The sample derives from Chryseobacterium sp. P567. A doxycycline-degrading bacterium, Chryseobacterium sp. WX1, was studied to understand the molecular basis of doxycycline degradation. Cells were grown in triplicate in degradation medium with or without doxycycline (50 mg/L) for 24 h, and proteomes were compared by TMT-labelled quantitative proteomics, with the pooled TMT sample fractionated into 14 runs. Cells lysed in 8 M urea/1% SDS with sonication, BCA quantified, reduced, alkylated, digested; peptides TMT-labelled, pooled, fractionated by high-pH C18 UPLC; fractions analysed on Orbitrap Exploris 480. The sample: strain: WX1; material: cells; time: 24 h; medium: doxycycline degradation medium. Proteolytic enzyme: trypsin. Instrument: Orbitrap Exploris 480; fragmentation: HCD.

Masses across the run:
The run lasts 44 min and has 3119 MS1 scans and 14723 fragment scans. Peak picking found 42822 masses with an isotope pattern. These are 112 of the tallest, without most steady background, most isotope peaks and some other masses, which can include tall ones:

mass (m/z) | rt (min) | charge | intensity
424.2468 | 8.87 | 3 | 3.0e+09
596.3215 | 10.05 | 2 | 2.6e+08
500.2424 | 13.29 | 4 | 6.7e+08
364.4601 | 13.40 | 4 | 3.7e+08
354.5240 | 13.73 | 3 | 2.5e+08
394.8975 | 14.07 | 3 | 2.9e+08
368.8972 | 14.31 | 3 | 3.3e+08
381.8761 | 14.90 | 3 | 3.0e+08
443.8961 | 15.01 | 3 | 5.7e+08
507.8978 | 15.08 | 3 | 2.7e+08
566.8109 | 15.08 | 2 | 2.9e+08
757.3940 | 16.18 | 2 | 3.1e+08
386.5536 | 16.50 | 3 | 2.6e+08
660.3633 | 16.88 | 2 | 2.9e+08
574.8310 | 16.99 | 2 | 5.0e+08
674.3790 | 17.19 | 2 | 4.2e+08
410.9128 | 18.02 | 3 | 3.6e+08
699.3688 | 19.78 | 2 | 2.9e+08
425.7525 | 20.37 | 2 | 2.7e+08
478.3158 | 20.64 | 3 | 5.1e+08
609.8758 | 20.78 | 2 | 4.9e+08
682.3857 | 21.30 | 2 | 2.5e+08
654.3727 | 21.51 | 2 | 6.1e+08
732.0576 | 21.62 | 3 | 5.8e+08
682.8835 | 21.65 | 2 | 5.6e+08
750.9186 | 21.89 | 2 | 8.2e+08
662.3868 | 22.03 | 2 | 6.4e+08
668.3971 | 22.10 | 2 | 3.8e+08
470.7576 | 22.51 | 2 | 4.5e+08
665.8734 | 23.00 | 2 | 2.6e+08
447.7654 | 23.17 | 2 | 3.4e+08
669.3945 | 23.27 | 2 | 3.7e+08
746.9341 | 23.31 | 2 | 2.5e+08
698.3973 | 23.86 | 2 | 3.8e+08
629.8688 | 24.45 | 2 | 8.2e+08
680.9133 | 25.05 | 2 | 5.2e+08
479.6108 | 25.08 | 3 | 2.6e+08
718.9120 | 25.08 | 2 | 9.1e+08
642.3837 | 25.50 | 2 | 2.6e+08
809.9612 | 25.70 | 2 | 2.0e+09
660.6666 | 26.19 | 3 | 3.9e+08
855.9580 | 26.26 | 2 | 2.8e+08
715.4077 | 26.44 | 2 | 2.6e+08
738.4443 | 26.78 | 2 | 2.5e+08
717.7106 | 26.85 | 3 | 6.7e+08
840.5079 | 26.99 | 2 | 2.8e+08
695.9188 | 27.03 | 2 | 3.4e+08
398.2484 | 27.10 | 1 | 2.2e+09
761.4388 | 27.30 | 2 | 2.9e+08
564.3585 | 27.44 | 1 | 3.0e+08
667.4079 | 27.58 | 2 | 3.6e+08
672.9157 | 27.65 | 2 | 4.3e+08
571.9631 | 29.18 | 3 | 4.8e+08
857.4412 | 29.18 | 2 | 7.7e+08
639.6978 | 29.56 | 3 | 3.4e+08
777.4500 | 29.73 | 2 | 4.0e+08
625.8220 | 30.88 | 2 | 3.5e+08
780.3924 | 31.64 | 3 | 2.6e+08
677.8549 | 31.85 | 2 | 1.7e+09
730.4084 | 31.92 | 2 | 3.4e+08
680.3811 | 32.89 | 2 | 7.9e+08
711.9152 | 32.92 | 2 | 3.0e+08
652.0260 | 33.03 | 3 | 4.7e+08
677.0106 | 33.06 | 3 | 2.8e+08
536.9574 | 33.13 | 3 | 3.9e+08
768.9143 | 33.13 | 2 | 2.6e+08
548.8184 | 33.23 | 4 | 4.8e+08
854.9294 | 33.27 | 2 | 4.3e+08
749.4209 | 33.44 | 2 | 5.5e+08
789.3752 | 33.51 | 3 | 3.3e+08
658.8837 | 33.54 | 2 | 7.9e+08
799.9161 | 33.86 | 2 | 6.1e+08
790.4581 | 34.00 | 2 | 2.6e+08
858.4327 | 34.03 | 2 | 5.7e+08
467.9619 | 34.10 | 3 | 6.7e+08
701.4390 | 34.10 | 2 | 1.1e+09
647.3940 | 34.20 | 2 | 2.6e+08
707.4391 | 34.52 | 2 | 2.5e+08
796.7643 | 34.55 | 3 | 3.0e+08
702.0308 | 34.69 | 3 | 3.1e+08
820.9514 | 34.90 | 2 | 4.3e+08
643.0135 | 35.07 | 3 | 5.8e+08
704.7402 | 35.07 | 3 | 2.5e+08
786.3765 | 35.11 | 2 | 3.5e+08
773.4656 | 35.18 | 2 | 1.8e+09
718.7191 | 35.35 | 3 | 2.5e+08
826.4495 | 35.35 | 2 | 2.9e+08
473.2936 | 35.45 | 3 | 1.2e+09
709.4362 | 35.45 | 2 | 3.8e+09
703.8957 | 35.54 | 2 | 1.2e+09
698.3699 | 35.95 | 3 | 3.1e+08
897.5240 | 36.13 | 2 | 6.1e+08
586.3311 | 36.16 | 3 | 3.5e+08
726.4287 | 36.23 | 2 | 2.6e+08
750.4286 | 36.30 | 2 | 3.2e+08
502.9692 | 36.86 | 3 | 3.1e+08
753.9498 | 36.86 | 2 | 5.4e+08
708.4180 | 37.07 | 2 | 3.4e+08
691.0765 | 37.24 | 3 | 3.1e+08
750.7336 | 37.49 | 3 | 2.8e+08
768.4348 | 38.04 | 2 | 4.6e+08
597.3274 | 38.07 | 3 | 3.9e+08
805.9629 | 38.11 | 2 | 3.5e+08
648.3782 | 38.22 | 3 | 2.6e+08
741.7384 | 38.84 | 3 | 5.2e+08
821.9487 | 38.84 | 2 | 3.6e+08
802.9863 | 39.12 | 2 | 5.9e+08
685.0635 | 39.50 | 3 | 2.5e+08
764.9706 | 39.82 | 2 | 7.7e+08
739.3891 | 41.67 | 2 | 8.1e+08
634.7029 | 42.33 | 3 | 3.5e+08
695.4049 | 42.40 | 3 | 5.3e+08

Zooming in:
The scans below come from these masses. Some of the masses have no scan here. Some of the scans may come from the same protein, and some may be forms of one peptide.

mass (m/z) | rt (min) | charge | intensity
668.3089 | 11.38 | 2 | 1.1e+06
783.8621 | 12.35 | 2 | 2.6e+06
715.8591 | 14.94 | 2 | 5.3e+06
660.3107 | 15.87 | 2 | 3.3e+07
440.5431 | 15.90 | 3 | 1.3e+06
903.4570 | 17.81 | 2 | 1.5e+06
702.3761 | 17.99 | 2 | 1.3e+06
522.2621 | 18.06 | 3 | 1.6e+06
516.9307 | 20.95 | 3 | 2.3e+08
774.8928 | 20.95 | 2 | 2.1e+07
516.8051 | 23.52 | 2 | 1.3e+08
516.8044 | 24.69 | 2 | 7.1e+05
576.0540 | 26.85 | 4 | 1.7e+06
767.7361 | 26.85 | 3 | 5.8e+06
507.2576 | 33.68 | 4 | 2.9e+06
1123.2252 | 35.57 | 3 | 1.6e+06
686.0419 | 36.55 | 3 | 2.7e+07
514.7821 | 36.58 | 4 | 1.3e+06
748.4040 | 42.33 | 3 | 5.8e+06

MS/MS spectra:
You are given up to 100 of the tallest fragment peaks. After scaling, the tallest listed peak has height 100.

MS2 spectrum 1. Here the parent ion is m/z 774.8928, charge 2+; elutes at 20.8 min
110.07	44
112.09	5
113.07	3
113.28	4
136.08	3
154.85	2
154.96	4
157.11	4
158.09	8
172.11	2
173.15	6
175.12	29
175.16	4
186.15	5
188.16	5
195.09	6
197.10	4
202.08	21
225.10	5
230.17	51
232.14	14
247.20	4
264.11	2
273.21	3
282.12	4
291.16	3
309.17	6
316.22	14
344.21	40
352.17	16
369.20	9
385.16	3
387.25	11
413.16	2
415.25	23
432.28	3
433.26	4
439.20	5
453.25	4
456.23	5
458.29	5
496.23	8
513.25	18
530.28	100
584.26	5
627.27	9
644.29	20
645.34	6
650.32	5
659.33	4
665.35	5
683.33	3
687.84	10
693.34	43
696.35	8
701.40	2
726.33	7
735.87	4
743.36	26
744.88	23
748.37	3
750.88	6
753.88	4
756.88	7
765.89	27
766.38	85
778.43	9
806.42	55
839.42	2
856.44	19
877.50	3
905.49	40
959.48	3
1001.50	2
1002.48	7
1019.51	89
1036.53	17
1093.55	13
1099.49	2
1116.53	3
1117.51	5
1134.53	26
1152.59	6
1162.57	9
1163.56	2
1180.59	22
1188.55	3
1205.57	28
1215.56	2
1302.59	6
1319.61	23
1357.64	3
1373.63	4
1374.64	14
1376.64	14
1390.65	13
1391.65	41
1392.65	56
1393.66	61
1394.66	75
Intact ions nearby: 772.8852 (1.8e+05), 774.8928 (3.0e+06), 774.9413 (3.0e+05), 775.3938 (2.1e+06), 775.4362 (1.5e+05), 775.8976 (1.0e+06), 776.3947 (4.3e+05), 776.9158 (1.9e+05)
Assigned peaks:
y1: 175.12
y2: 232.14
y3: 369.20
y4: 456.23
y5: 513.25
y6: 644.29
y7: 743.36
y8: 856.44
y9: 1019.51
y10: 1134.53
y11: 1205.57
b1: 344.21
b2: 415.25
b3: 530.28
b4: 693.34
b5: 806.42
b6: 905.49
b7: 1036.53
b8: 1093.55
b9: 1180.59
b10(2+): 659.33
b11(2+): 687.84
y1-18: 157.11
y1-17: 158.09
y3-17: 352.17
y4-17: 439.20
y5-17: 496.23
y6-17: 627.27
y7-17: 726.33
y8-17: 839.42
y9-18: 1001.50
y9-17: 1002.48
y10-18: 1116.53
y10-17: 1117.51
y11-17: 1188.55
b9-18: 1162.57
b9-17: 1163.56
b10-18(2+): 650.32
b11-17: 1357.64
a1: 316.22
a2: 387.25
a4: 665.35
a5: 778.43
a6: 877.50
a9: 1152.59
precursor-18(2+): 765.89
precursor-17(2+): 766.38
internal HG: 195.09
internal SH-28: 197.10
internal SH: 225.10
internal GSH-18: 264.11
internal GSH: 282.12
internal MGSH: 413.16
imm. H: 110.07
imm. R-17: 112.09
imm. Y: 136.08
tag ion: 230.17
Top candidate: [+229.1629]-NADYIVMGSHGR, 99%

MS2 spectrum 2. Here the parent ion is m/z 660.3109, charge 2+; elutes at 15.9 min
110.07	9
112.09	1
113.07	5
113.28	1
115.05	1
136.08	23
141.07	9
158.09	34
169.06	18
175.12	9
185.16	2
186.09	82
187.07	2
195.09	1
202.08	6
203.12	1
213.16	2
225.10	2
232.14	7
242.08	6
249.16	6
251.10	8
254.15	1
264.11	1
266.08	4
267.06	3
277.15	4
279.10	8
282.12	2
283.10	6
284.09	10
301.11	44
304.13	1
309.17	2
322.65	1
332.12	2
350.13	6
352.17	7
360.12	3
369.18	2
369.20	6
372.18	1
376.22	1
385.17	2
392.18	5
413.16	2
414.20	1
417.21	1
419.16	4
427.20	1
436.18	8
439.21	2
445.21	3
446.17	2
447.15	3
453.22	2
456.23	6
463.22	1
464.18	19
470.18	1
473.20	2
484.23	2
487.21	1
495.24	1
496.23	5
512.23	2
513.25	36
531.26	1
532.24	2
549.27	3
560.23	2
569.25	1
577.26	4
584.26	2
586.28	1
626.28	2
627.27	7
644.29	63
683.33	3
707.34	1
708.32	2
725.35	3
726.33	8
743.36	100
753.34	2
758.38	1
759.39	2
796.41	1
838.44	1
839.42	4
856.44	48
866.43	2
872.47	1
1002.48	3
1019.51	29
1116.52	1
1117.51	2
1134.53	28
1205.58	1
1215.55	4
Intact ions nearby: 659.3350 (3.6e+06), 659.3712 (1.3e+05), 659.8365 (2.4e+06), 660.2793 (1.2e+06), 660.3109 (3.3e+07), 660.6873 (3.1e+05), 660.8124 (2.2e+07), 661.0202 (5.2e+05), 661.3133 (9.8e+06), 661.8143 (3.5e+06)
Compared with scan 1, the neutral mass is about 229.16 Da lighter. Recurring here: that scan's y4, y5, y6, y7, y8, y9, y10 and y11. Moved by the same mass: that scan's b2 to 186.09, b3 to 301.11, b4 to 464.18, b5 to 577.26.
Assigned peaks:
y1: 175.12
y2: 232.14
y3: 369.20
y4: 456.23
y5: 513.25
y6: 644.29
y6(2+): 322.65
y7: 743.36
y7(2+): 372.18
y8: 856.44
y9: 1019.51
y10: 1134.53
y11: 1205.58
b2: 186.09
b3: 301.11
b4: 464.18
b5: 577.26
y3-17: 352.17
y4-17: 439.21
y5-18: 495.24
y5-17: 496.23
y6-18: 626.28
y6-17: 627.27
y7-18: 725.35
y7-17: 726.33
y8-18: 838.44
y8-17: 839.42
y9-17: 1002.48
y10-18: 1116.52
y10-17: 1117.51
b2-17: 169.06
b3-18: 283.10
b3-17: 284.09
b4-18: 446.17
b4-17: 447.15
b5-17: 560.23
a2: 158.09
a4: 436.18
a5: 549.27
internal IV-28: 185.16
internal AD: 187.07
internal HG: 195.09
internal IV: 213.16
internal SH: 225.10
internal YI-28: 249.16
internal DY-28: 251.10
internal GSH-18: 264.11
internal YI: 277.15
internal DY: 279.10
internal GSH: 282.12
internal ADY: 350.13
internal YIV: 376.22
internal DYI: 392.18
internal MGSH: 413.16
internal ADYI: 463.22
imm. H: 110.07
imm. R-17: 112.09
imm. Y: 136.08
Top candidate: NADYIVMGSHGR, 99%

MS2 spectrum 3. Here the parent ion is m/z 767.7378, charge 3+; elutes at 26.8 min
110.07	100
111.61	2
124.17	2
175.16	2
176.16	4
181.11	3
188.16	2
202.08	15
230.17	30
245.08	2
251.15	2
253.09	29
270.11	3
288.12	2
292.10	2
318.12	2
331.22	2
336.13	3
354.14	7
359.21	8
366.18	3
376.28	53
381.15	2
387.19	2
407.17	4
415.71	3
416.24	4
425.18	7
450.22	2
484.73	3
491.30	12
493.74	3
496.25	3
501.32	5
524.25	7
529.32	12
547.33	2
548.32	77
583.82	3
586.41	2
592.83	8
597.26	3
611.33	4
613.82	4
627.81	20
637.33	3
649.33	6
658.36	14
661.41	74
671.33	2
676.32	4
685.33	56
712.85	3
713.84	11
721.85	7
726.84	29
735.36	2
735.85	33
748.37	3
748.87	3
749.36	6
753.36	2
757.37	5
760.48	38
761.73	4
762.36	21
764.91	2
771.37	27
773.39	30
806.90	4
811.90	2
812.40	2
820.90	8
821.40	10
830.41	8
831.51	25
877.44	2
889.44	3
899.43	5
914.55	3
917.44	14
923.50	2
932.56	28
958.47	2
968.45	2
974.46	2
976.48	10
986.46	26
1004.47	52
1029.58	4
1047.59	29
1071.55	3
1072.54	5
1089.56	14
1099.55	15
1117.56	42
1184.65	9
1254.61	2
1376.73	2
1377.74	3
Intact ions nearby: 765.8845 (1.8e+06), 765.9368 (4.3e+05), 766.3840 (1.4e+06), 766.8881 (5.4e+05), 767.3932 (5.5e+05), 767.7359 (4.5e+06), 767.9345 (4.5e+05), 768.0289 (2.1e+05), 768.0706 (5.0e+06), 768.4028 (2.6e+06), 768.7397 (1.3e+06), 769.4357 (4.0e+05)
Assigned peaks:
y1: 376.28
y2: 491.30
y3: 548.32
y4: 661.41
y5: 760.48
y6: 831.51
y7: 932.56
y8: 1047.59
y9: 1184.65
y9(2+): 592.83
y13(2+): 764.91
b1: 359.21
b2: 416.24
b3: 529.32
b4: 658.36
b5: 773.39
b6: 830.41
b7: 917.44
b8: 1004.47
b9: 1117.56
b10: 1254.61
b10(2+): 627.81
b11(2+): 685.33
b12(2+): 735.85
b13(2+): 771.37
b14(2+): 820.90
b15(2+): 877.44
y7-18: 914.55
y8-18: 1029.58
y9-18(2+): 583.82
b6-18: 812.40
b7-18: 899.43
b8-18: 986.46
b9-18: 1099.55
b11-18(2+): 676.32
b12-18(2+): 726.84
b13-18(2+): 762.36
b14-18(2+): 811.90
a1: 331.22
a3: 501.32
a7: 889.44
a8: 976.48
a9: 1089.56
precursor-18(3+): 761.73
internal EN[+0.9840]: 245.08
internal IH: 251.15
internal HD: 253.09
internal DTA-18: 270.11
internal DTA: 288.12
internal HDT-18: 336.13
internal HDT: 354.14
internal IHD: 366.18
internal HDTA: 425.18
imm. H: 110.07
tag ion: 230.17
b14(2+) isotope: 821.40
Top candidate: [+229.1629]-EGIEN[+0.9840]GSSIHDTAVIGDK[+229.1629], 99%

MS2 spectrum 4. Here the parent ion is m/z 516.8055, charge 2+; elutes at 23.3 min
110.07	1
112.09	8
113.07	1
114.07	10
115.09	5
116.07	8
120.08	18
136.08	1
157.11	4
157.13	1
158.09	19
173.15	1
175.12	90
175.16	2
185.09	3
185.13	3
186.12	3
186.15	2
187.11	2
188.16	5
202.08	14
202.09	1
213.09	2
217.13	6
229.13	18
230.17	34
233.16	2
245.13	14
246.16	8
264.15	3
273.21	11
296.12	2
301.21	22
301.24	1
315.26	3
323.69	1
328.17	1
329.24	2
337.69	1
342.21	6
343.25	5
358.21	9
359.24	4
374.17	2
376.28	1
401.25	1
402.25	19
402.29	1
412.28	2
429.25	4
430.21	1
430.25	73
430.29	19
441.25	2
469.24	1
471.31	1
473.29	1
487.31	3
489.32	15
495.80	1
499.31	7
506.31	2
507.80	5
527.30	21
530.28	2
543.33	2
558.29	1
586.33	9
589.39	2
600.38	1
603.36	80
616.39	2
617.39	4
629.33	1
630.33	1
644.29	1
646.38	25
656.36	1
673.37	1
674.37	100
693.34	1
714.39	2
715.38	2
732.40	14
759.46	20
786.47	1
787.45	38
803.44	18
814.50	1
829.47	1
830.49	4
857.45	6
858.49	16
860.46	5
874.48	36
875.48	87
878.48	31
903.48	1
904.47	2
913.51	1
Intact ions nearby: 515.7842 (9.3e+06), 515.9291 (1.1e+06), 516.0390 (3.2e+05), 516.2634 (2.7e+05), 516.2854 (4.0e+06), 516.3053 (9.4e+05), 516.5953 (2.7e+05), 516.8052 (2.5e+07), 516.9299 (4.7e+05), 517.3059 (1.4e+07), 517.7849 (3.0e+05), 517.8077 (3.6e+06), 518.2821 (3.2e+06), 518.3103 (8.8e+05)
Assigned peaks:
y1: 175.12
y2: 246.16
y3: 359.24
y4: 506.31
y5: 603.36
y6: 732.40
b1: 301.21
b2: 430.25
b3: 527.30
b4: 674.37
b5: 787.45
b6: 858.49
y1-18: 157.11
y1-17: 158.09
y2-17: 229.13
y3-17: 342.21
y5-17: 586.33
y6-18: 714.39
y6-17: 715.38
b4-18: 656.36
a1: 273.21
a2: 402.25
a3: 499.31
a4: 646.38
a5: 759.46
precursor-18(2+): 507.80
internal IA-28: 157.13
internal IA: 185.13
internal PF-28: 217.13
internal PF: 245.13
internal PFI: 358.21
internal EPF: 374.17
internal PFIA: 429.25
imm. R-17: 112.09
imm. F: 120.08
tag ion: 230.17
Top candidate: [+229.1629]-AEPFIAR, 99%

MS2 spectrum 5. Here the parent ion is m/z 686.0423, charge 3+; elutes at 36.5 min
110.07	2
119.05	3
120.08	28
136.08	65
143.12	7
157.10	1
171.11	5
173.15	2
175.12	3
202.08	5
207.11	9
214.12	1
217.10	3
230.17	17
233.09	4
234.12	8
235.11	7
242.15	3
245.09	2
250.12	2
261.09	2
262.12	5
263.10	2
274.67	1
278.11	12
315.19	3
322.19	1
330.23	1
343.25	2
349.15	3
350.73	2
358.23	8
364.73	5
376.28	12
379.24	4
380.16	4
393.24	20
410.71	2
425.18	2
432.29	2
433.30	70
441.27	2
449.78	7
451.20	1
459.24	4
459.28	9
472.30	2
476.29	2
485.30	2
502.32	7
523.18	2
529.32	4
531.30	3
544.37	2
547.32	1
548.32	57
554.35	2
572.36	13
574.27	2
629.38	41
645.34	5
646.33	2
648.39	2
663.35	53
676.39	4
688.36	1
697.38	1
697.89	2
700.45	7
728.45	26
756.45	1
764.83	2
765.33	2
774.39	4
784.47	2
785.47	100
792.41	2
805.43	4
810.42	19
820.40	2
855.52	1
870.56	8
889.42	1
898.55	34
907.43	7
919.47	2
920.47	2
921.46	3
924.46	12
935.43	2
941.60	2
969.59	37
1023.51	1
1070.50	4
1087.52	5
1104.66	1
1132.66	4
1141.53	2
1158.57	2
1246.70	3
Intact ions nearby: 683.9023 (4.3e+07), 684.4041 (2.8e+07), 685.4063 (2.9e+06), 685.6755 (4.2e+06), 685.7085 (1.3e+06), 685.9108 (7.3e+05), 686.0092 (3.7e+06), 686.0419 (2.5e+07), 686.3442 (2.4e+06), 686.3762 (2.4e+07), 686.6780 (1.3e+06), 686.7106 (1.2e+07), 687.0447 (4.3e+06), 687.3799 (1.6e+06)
Assigned peaks:
y1: 376.28
y2: 433.30
y3: 548.32
y3(2+): 274.67
y4: 663.35
y5: 810.42
y6: 924.46
y7: 1087.52
y8: 1158.57
b1: 358.23
b2: 459.28
b3: 572.36
b4: 629.38
b5: 728.45
b6: 785.47
b7: 898.55
b8: 969.59
b9: 1132.66
b10: 1246.70
y3-17: 531.30
y4-18: 645.34
y5-18: 792.41
y6-17: 907.43
y7-17: 1070.50
y8-17: 1141.53
b2-18: 441.27
b3-18: 554.35
a1: 330.23
a3: 544.37
a5: 700.45
a7: 870.56
a8: 941.60
a9: 1104.66
internal LG-28: 143.12
internal GV: 157.10
internal LG: 171.11
internal AY-28: 207.11
internal GVG: 214.12
internal NF-28: 234.12
internal AY: 235.11
internal GLA: 242.15
internal YN-28: 250.12
internal NF: 262.12
internal FD: 263.10
internal YN: 278.11
internal AYN: 349.15
internal YNF: 425.18
imm. F: 120.08
imm. Y: 136.08
tag ion: 230.17
Top candidate: [+229.1629]-QTLGVGLAYNFDN[+0.9840]GK[+229.1629], 99%

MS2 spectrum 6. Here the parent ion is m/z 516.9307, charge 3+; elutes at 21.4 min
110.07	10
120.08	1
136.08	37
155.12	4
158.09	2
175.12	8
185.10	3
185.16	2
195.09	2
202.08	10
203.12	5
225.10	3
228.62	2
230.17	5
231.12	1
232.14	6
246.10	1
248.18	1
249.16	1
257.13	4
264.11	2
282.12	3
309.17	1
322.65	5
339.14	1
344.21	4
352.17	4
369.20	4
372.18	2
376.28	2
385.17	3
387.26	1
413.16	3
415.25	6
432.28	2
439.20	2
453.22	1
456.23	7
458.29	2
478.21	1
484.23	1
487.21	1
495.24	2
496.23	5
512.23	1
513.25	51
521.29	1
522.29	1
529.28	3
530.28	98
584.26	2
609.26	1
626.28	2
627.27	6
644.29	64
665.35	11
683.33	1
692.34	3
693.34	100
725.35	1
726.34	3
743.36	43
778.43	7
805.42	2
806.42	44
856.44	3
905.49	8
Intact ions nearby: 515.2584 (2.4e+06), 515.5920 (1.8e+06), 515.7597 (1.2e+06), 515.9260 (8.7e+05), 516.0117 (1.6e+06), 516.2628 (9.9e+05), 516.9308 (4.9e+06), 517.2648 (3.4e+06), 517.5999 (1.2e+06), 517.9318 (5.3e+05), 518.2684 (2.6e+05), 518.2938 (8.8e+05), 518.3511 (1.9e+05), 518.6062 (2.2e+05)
The same neutral mass as scan 1, in a different charge state. Recurring here: that scan's y1, y2, y3, y4, y5, y6, y7 and y8.
Assigned peaks:
y1: 175.12
y2: 232.14
y3: 369.20
y3(2+): 185.10
y4: 456.23
y4(2+): 228.62
y5: 513.25
y5(2+): 257.13
y6: 644.29
y6(2+): 322.65
y7: 743.36
y7(2+): 372.18
y8: 856.44
b1: 344.21
b2: 415.25
b3: 530.28
b4: 693.34
b5: 806.42
b6: 905.49
y1-17: 158.09
y3-17: 352.17
y4-17: 439.20
y5-18: 495.24
y5-17: 496.23
y6-18: 626.28
y6-17: 627.27
y7-18: 725.35
y7-17: 726.34
a2: 387.26
a4: 665.35
a5: 778.43
internal HG: 195.09
internal VM-28: 203.12
internal SH: 225.10
internal VM: 231.12
internal GSH-18: 264.11
internal GSH: 282.12
internal GSHG: 339.14
internal MGSH: 413.16
imm. H: 110.07
imm. Y: 136.08
tag ion: 230.17
Top candidate: [+229.1629]-NADYIVMGSHGR, 99%

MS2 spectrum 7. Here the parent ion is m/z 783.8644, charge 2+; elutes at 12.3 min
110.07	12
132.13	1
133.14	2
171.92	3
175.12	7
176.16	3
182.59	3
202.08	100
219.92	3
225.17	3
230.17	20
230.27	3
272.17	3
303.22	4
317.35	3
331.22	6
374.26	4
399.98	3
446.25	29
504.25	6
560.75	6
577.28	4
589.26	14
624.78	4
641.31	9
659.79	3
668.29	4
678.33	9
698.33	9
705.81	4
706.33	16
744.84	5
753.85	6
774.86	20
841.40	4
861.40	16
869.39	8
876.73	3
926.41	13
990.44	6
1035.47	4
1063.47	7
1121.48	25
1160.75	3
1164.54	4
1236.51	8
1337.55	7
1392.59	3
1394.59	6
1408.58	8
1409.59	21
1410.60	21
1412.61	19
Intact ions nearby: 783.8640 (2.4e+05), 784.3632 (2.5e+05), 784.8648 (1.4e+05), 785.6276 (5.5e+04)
Assigned peaks:
y1: 175.12
y6: 504.25
y7: 641.31
y8: 698.33
y9: 861.40
y10: 990.44
y11: 1121.48
y12: 1236.51
b1: 331.22
b2: 446.25
b3: 577.28
b4: 706.33
b5: 869.39
b6: 926.41
b7: 1063.47
b8(2+): 560.75
b9(2+): 589.26
b10(2+): 624.78
b11(2+): 668.29
b12: 1392.59
a1: 303.22
a4: 678.33
a5: 841.40
a7: 1035.47
precursor-18(2+): 774.86
imm. H: 110.07
tag ion: 230.17
Top candidate: [+229.1629]-TDMEYGHGGASGR, 99%

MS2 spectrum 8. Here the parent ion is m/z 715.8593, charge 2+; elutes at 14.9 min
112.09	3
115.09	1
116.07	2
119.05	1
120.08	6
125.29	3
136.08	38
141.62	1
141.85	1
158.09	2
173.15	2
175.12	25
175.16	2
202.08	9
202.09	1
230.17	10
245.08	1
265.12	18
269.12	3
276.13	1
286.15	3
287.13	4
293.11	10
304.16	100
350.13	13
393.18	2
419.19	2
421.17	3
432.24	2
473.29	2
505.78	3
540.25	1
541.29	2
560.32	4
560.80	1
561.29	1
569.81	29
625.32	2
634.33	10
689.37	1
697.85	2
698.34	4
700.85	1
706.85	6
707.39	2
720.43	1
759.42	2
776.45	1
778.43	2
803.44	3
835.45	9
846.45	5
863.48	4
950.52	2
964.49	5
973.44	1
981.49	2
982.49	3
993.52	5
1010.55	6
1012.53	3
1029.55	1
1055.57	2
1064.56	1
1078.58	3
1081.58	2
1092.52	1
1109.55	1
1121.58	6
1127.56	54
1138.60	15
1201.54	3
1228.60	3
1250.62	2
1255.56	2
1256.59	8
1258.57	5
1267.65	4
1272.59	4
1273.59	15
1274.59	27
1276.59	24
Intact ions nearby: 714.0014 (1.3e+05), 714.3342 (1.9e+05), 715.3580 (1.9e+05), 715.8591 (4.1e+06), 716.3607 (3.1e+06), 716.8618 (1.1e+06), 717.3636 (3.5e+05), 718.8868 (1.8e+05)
Assigned peaks:
y1: 175.12
y2: 304.16
y3: 419.19
y4: 776.45
y5: 863.48
y5(2+): 432.24
y6: 1010.55
y6(2+): 505.78
y7: 1081.58
y7(2+): 541.29
y8: 1138.60
y8(2+): 569.81
y9: 1267.65
y9(2+): 634.33
b2: 293.11
b3: 350.13
b4: 421.17
b7: 1012.53
b8: 1127.56
y1-17: 158.09
y2-18: 286.15
y2-17: 287.13
y4-17: 759.42
y5-17: 846.45
y6-17: 993.52
y7-17: 1064.56
y8-17: 1121.58
y8-18(2+): 560.80
y8-17(2+): 561.29
y9-17: 1250.62
y9-18(2+): 625.32
b8-18: 1109.55
a2: 265.12
a4: 393.18
precursor-18(2+): 706.85
internal DE: 245.08
internal GAF: 276.13
internal K[+229.1629]D: 473.29
internal SK[+229.1629]D: 560.32
internal SK[+229.1629]DE: 689.37
internal FSK[+229.1629]D: 707.39
imm. R-17: 112.09
imm. F: 120.08
imm. Y: 136.08
tag ion: 230.17
Top candidate: YEGAFSK[+229.1629]DER, 99%

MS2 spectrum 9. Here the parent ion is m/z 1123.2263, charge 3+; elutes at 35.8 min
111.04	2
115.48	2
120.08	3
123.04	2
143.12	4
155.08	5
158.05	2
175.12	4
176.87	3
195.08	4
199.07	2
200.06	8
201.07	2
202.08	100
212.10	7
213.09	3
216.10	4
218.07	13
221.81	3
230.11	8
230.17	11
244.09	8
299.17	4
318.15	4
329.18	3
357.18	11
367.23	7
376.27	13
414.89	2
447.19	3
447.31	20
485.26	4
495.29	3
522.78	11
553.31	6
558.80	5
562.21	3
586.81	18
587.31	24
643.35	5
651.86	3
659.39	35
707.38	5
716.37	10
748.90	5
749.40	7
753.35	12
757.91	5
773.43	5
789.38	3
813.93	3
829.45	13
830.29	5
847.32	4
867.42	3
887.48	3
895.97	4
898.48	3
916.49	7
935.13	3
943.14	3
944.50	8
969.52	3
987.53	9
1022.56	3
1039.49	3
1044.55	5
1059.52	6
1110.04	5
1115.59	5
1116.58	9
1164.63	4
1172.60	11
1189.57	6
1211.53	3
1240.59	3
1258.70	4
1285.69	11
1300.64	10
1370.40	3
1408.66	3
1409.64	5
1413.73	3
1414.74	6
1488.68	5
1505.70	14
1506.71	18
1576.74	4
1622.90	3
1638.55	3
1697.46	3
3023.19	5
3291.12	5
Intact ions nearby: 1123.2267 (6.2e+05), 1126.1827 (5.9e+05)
Assigned peaks:
y1: 376.27
y2: 447.31
y4: 659.39
y5: 773.43
y6: 887.48
y7: 944.50
y8: 1059.52
y11: 1408.66
y12: 1505.70
y12(2+): 753.35
y13: 1576.74
b1: 367.23
b2: 553.31
b3: 716.37
b4: 829.45
b5: 916.49
b6: 987.53
b7: 1044.55
b7(2+): 522.78
b8: 1115.59
b9: 1172.60
b9(2+): 586.81
b10: 1285.69
b10(2+): 643.35
b11: 1413.73
b11(2+): 707.38
b12(2+): 757.91
y12-17: 1488.68
b5-18: 898.48
b6-18: 969.52
b6-18(2+): 485.26
b12-18(2+): 748.90
internal PG: 155.08
internal NP: 212.10
internal PD: 213.09
internal SAG: 216.10
internal QT: 230.11
internal GLQ: 299.17
internal PGY: 318.15
internal LSAG: 329.18
internal PGYE: 447.19
internal PGYED: 562.21
imm. F: 120.08
tag ion: 230.17
b9(2+) isotope: 587.31
b12-18(2+) isotope: 749.40
b8 isotope: 1116.58
b11 isotope: 1414.74
y12 isotope: 1506.71
Top candidate: [+229.1629]-HWYLSAGAGLQTQFAPGYEDGNNPDAK[+229.1629] as its M+2 isotope, 98%

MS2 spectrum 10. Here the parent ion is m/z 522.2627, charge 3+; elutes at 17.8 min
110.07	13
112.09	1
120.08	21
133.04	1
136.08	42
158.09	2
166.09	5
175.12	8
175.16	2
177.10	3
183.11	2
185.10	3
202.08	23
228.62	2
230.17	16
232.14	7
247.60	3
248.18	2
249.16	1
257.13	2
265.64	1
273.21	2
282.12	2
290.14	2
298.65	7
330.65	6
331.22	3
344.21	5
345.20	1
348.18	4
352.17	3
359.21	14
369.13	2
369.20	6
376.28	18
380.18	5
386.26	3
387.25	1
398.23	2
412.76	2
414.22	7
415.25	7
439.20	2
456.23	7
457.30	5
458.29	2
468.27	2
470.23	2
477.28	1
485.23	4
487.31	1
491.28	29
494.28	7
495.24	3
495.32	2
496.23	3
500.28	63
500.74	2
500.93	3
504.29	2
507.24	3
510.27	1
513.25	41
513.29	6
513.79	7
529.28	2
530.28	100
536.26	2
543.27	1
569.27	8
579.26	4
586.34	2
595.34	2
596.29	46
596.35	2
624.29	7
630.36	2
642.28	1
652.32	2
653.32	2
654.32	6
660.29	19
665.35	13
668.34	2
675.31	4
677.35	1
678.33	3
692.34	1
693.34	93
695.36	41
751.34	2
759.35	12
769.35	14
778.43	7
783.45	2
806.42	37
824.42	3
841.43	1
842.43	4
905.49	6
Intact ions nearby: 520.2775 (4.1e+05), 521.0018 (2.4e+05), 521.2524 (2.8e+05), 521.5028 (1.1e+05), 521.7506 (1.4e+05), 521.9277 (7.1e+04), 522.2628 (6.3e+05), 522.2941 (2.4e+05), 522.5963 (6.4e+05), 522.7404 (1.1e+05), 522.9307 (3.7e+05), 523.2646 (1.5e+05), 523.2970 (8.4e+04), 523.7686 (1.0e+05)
Relative to scan 1, the neutral mass is about 16.00 Da heavier. Recurring here: that scan's b4, b5, b6, y1, y2, y3, y4 and y5. Moved by the same mass: that scan's y6 to 660.29, y7 to 759.35.
Assigned peaks:
y1: 175.12
y2: 232.14
y3: 369.20
y3(2+): 185.10
y4: 456.23
y4(2+): 228.62
y5: 513.25
y5(2+): 257.13
y6: 660.29
y6(2+): 330.65
y7: 759.35
y7(2+): 380.18
b1: 344.21
b2: 415.25
b3: 530.28
b4: 693.34
b5: 806.42
b6: 905.49
y1-17: 158.09
y3-17: 352.17
y4-17: 439.20
y5-18: 495.24
y5-17: 496.23
y6-64: 596.29
y6-18: 642.28
y6-64(2+): 298.65
y7-64: 695.36
y7-64(2+): 348.18
b2-17: 398.23
a2: 387.25
a4: 665.35
a5: 778.43
precursor-64(3+): 500.93
internal GSH: 282.12
imm. H: 110.07
imm. R-17: 112.09
imm. Y: 136.08
tag ion: 230.17
Top candidate: [+229.1629]-NADYIVM[+15.9949]GSHGR, 99%

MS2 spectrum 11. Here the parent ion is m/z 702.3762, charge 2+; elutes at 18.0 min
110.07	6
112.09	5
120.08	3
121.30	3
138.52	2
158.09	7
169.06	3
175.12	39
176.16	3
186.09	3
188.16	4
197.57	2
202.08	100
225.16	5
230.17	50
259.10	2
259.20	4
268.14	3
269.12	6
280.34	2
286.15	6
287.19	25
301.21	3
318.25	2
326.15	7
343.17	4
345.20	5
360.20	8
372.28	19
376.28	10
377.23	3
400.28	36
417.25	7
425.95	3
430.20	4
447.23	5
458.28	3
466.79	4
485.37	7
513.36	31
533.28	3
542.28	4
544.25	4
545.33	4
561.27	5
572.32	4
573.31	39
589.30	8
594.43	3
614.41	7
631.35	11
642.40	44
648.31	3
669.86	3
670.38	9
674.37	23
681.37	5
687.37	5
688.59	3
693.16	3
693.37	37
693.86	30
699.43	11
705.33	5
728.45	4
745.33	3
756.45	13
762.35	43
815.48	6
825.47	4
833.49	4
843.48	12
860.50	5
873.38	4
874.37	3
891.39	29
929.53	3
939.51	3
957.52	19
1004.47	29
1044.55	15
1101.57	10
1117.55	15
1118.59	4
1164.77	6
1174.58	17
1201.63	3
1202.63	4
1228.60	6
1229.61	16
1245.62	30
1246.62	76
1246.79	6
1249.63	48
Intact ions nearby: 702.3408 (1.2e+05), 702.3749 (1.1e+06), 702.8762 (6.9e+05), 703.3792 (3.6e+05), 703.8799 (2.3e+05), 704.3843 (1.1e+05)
Assigned peaks:
y1: 175.12
y4: 561.27
y6: 705.33
y7: 762.35
y8: 891.39
y9: 1004.47
y10: 1117.55
b1: 287.19
b2: 400.28
b3: 513.36
b4: 642.40
b5: 699.43
b7: 843.48
y1-17: 158.09
y4-17: 544.25
y7-17: 745.33
y8-18: 873.38
y8-17: 874.37
b7-18: 825.47
a1: 259.20
a2: 372.28
a3: 485.37
a4: 614.41
a7: 815.48
precursor-18(2+): 693.37
precursor-17(2+): 693.86
imm. R-17: 112.09
tag ion: 230.17
Top candidate: [+229.1629]-GIIEGSGEAWR, 80%; else [+229.1629]-GIIEGGSEAWR, 10%
The order of two neighbouring residues is in doubt.

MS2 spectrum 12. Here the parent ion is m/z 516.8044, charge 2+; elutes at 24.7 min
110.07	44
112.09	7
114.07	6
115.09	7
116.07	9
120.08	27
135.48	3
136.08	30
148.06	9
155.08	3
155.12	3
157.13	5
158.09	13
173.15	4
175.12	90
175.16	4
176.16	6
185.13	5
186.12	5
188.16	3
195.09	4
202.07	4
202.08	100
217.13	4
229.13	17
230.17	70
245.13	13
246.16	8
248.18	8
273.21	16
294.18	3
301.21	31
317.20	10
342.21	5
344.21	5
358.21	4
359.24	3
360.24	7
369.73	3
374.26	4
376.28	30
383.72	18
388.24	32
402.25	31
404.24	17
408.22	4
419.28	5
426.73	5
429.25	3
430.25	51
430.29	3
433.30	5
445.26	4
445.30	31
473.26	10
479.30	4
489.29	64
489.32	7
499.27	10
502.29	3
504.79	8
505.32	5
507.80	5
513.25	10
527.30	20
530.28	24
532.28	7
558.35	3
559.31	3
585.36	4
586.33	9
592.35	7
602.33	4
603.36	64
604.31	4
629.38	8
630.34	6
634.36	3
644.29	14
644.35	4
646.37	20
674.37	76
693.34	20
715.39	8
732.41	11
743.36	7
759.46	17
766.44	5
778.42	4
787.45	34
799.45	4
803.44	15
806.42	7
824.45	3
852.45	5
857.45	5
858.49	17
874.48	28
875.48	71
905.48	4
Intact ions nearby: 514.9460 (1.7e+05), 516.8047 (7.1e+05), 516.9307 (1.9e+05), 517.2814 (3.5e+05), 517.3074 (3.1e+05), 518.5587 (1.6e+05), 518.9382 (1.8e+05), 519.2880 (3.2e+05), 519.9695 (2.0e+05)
The same precursor as scan 4. Recurring here: that scan's b4, b5, b6, y1, y2, y3, y5 and y6.
Assigned peaks:
y1: 175.12
y2: 246.16
y3: 359.24
y5: 603.36
y6: 732.41
b1: 301.21
b2: 430.25
b3: 527.30
b4: 674.37
b5: 787.45
b6: 858.49
y1-17: 158.09
y2-17: 229.13
y3-17: 342.21
y4-17: 489.29
y5-17: 586.33
a1: 273.21
a2: 402.25
a4: 646.37
a5: 759.46
precursor-18(2+): 507.80
internal PFI: 358.21
internal PFIA: 429.25
imm. R-17: 112.09
imm. F: 120.08
tag ion: 230.17
Top candidate: [+229.1629]-AEPFIAR, 98%

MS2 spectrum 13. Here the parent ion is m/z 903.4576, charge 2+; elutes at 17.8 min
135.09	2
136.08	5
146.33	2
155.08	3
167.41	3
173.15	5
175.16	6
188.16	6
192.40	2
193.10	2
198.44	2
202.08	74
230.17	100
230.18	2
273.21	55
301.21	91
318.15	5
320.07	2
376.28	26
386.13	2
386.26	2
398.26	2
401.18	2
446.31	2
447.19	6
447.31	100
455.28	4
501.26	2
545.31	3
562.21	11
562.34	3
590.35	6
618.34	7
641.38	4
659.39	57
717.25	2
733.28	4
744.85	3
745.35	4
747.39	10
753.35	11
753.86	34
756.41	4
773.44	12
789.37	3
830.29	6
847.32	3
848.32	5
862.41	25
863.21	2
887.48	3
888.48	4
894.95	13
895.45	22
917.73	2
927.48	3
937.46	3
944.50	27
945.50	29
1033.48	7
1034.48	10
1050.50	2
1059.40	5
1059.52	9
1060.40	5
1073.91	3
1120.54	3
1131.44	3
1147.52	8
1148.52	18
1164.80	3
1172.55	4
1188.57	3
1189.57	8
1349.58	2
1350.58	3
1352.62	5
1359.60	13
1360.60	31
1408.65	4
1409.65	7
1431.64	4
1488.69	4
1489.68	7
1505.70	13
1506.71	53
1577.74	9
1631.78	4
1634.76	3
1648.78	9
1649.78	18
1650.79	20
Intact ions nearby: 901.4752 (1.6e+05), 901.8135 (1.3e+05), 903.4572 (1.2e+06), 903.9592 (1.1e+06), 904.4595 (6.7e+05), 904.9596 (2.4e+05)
Assigned peaks:
y1: 376.28
y2: 447.31
y3: 562.34
y4: 659.39
y5: 773.44
y6: 887.48
y7: 944.50
y8: 1059.52
y9: 1188.57
y11: 1408.65
y12: 1505.70
y12(2+): 753.35
b1: 301.21
b2: 398.26
b3: 455.28
b4: 618.34
b5: 747.39
b6: 862.41
b8: 1033.48
b9: 1147.52
b11: 1359.60
y3-17: 545.31
y4-18: 641.38
y5-17: 756.41
y7-17: 927.48
y12-17: 1488.69
y12-17(2+): 744.85
a1: 273.21
a4: 590.35
precursor-17(2+): 894.95
internal PG: 155.08
internal PGY: 318.15
internal PGYE: 447.19
internal PGYED: 562.21
imm. Y: 136.08
tag ion: 230.17
y12-17(2+) isotope: 745.35
precursor-17(2+) isotope: 895.45
y7 isotope: 945.50
y12-17 isotope: 1489.68
Top candidate: [+229.1629]-APGYEDGNNPDAK[+229.1629], 99%

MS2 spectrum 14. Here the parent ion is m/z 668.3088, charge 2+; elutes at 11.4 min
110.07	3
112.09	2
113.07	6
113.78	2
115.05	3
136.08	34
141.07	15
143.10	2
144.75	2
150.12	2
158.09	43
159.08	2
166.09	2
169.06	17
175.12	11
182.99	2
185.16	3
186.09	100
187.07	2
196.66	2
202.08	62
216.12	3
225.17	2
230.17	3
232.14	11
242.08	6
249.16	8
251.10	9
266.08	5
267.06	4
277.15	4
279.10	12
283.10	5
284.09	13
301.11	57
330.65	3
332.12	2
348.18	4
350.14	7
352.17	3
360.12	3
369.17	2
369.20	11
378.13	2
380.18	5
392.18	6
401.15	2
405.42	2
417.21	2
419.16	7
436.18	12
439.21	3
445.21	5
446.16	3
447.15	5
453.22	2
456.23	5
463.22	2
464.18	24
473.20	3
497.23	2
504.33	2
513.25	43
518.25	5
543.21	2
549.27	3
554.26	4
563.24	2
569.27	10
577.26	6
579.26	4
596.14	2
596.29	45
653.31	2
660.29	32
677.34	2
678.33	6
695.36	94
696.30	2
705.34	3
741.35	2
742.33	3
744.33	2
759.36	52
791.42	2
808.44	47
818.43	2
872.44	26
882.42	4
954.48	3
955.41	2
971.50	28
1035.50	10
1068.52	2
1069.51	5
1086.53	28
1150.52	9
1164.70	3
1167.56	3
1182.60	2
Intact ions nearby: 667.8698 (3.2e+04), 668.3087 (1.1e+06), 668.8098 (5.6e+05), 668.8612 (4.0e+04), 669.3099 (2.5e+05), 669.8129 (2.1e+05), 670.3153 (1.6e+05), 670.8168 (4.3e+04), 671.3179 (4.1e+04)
Relative to scan 10, the neutral mass is about 229.16 Da lighter. Recurring here: that scan's y2, y3, y4, y5, y6, y6(2+), y7 and y7(2+). Shifted by that mass: that scan's b2 to 186.09, b3 to 301.11, b4 to 464.18, b5 to 577.26.
Assigned peaks:
y1: 175.12
y2: 232.14
y3: 369.20
y4: 456.23
y5: 513.25
y6: 660.29
y6(2+): 330.65
y7: 759.36
y7(2+): 380.18
y8: 872.44
y9: 1035.50
y9(2+): 518.25
y10: 1150.52
b2: 186.09
b3: 301.11
b4: 464.18
b5: 577.26
y3-17: 352.17
y4-17: 439.21
y6-64: 596.29
y7-64: 695.36
y7-18: 741.35
y7-17: 742.33
y7-64(2+): 348.18
y8-64: 808.44
y9-64: 971.50
y10-64: 1086.53
b2-17: 169.06
b3-18: 283.10
b3-17: 284.09
b4-18: 446.16
b4-17: 447.15
a2: 158.09
a4: 436.18
a5: 549.27
internal AD-28: 159.08
internal AD: 187.07
internal YI-28: 249.16
internal DY-28: 251.10
internal YI: 277.15
internal DY: 279.10
internal ADY: 350.14
internal DYI: 392.18
internal ADYI: 463.22
imm. H: 110.07
imm. R-17: 112.09
imm. Y: 136.08
Top candidate: NADYIVM[+15.9949]GSHGR, 99%

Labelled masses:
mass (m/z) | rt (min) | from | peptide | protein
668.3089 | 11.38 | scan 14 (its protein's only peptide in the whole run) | NADYIVM[+15.9949]GSHGR | Universal stress protein (A0A411DJZ1) (rests on one peptide)
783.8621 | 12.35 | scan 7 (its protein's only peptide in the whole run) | [+229.1629]-TDMEYGHGGASGR | Proline-specific endopeptidase (A0A0N0ZY24) (rests on one peptide)
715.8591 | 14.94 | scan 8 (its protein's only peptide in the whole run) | YEGAFSK[+229.1629]DER | Outer membrane protein beta-barrel domain-containing protein (A0A411DP24) (rests on one peptide)
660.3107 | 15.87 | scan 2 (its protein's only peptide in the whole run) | NADYIVMGSHGR | Universal stress protein (A0A411DJZ1) (rests on one peptide)
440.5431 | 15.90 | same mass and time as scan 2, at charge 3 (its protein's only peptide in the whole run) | NADYIVMGSHGR | Universal stress protein (A0A411DJZ1) (rests on one peptide)
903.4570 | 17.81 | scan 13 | [+229.1629]-APGYEDGNNPDAK[+229.1629] | DUF3078 domain-containing protein (A0A411DRM3)
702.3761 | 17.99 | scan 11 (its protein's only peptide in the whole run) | [+229.1629]-GIIEGSGEAWR (uncertain) | Glycosyl hydrolases family 28 (A0A1N7NX66), if the peptide is right (rests on one peptide)
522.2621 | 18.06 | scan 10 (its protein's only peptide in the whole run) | [+229.1629]-NADYIVM[+15.9949]GSHGR | Universal stress protein (A0A411DJZ1) (rests on one peptide)
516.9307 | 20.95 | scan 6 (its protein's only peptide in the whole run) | [+229.1629]-NADYIVMGSHGR | Universal stress protein (A0A411DJZ1) (rests on one peptide)
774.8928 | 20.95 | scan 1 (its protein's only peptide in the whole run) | [+229.1629]-NADYIVMGSHGR | Universal stress protein (A0A411DJZ1) (rests on one peptide)
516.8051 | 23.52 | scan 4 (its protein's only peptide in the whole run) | [+229.1629]-AEPFIAR | infC (rests on one peptide)
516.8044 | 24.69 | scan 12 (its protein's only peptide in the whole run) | [+229.1629]-AEPFIAR | infC (rests on one peptide)
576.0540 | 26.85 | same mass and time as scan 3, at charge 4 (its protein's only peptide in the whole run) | [+229.1629]-EGIEN[+0.9840]GSSIHDTAVIGDK[+229.1629] | lpxD (rests on one peptide)
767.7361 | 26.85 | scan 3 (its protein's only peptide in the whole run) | [+229.1629]-EGIEN[+0.9840]GSSIHDTAVIGDK[+229.1629] | lpxD (rests on one peptide)
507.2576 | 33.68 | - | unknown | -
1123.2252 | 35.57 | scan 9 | [+229.1629]-HWYLSAGAGLQTQFAPGYEDGNNPDAK[+229.1629] as its M+2 isotope | DUF3078 domain-containing protein (A0A411DRM3)
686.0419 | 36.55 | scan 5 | [+229.1629]-QTLGVGLAYNFDN[+0.9840]GK[+229.1629] | DUF3078 domain-containing protein (A0A411DRM3)
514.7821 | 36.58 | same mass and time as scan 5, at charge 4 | [+229.1629]-QTLGVGLAYNFDN[+0.9840]GK[+229.1629] | DUF3078 domain-containing protein (A0A411DRM3)
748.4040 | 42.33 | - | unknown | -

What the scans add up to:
- Scans 5, 9 and 13: 3 peptides of DUF3078 domain-containing protein (EU348_18310, A0A411DRM3, Chryseobacterium indologenes). These scans cover residues 117-143 and 279-293 of its 307 residues.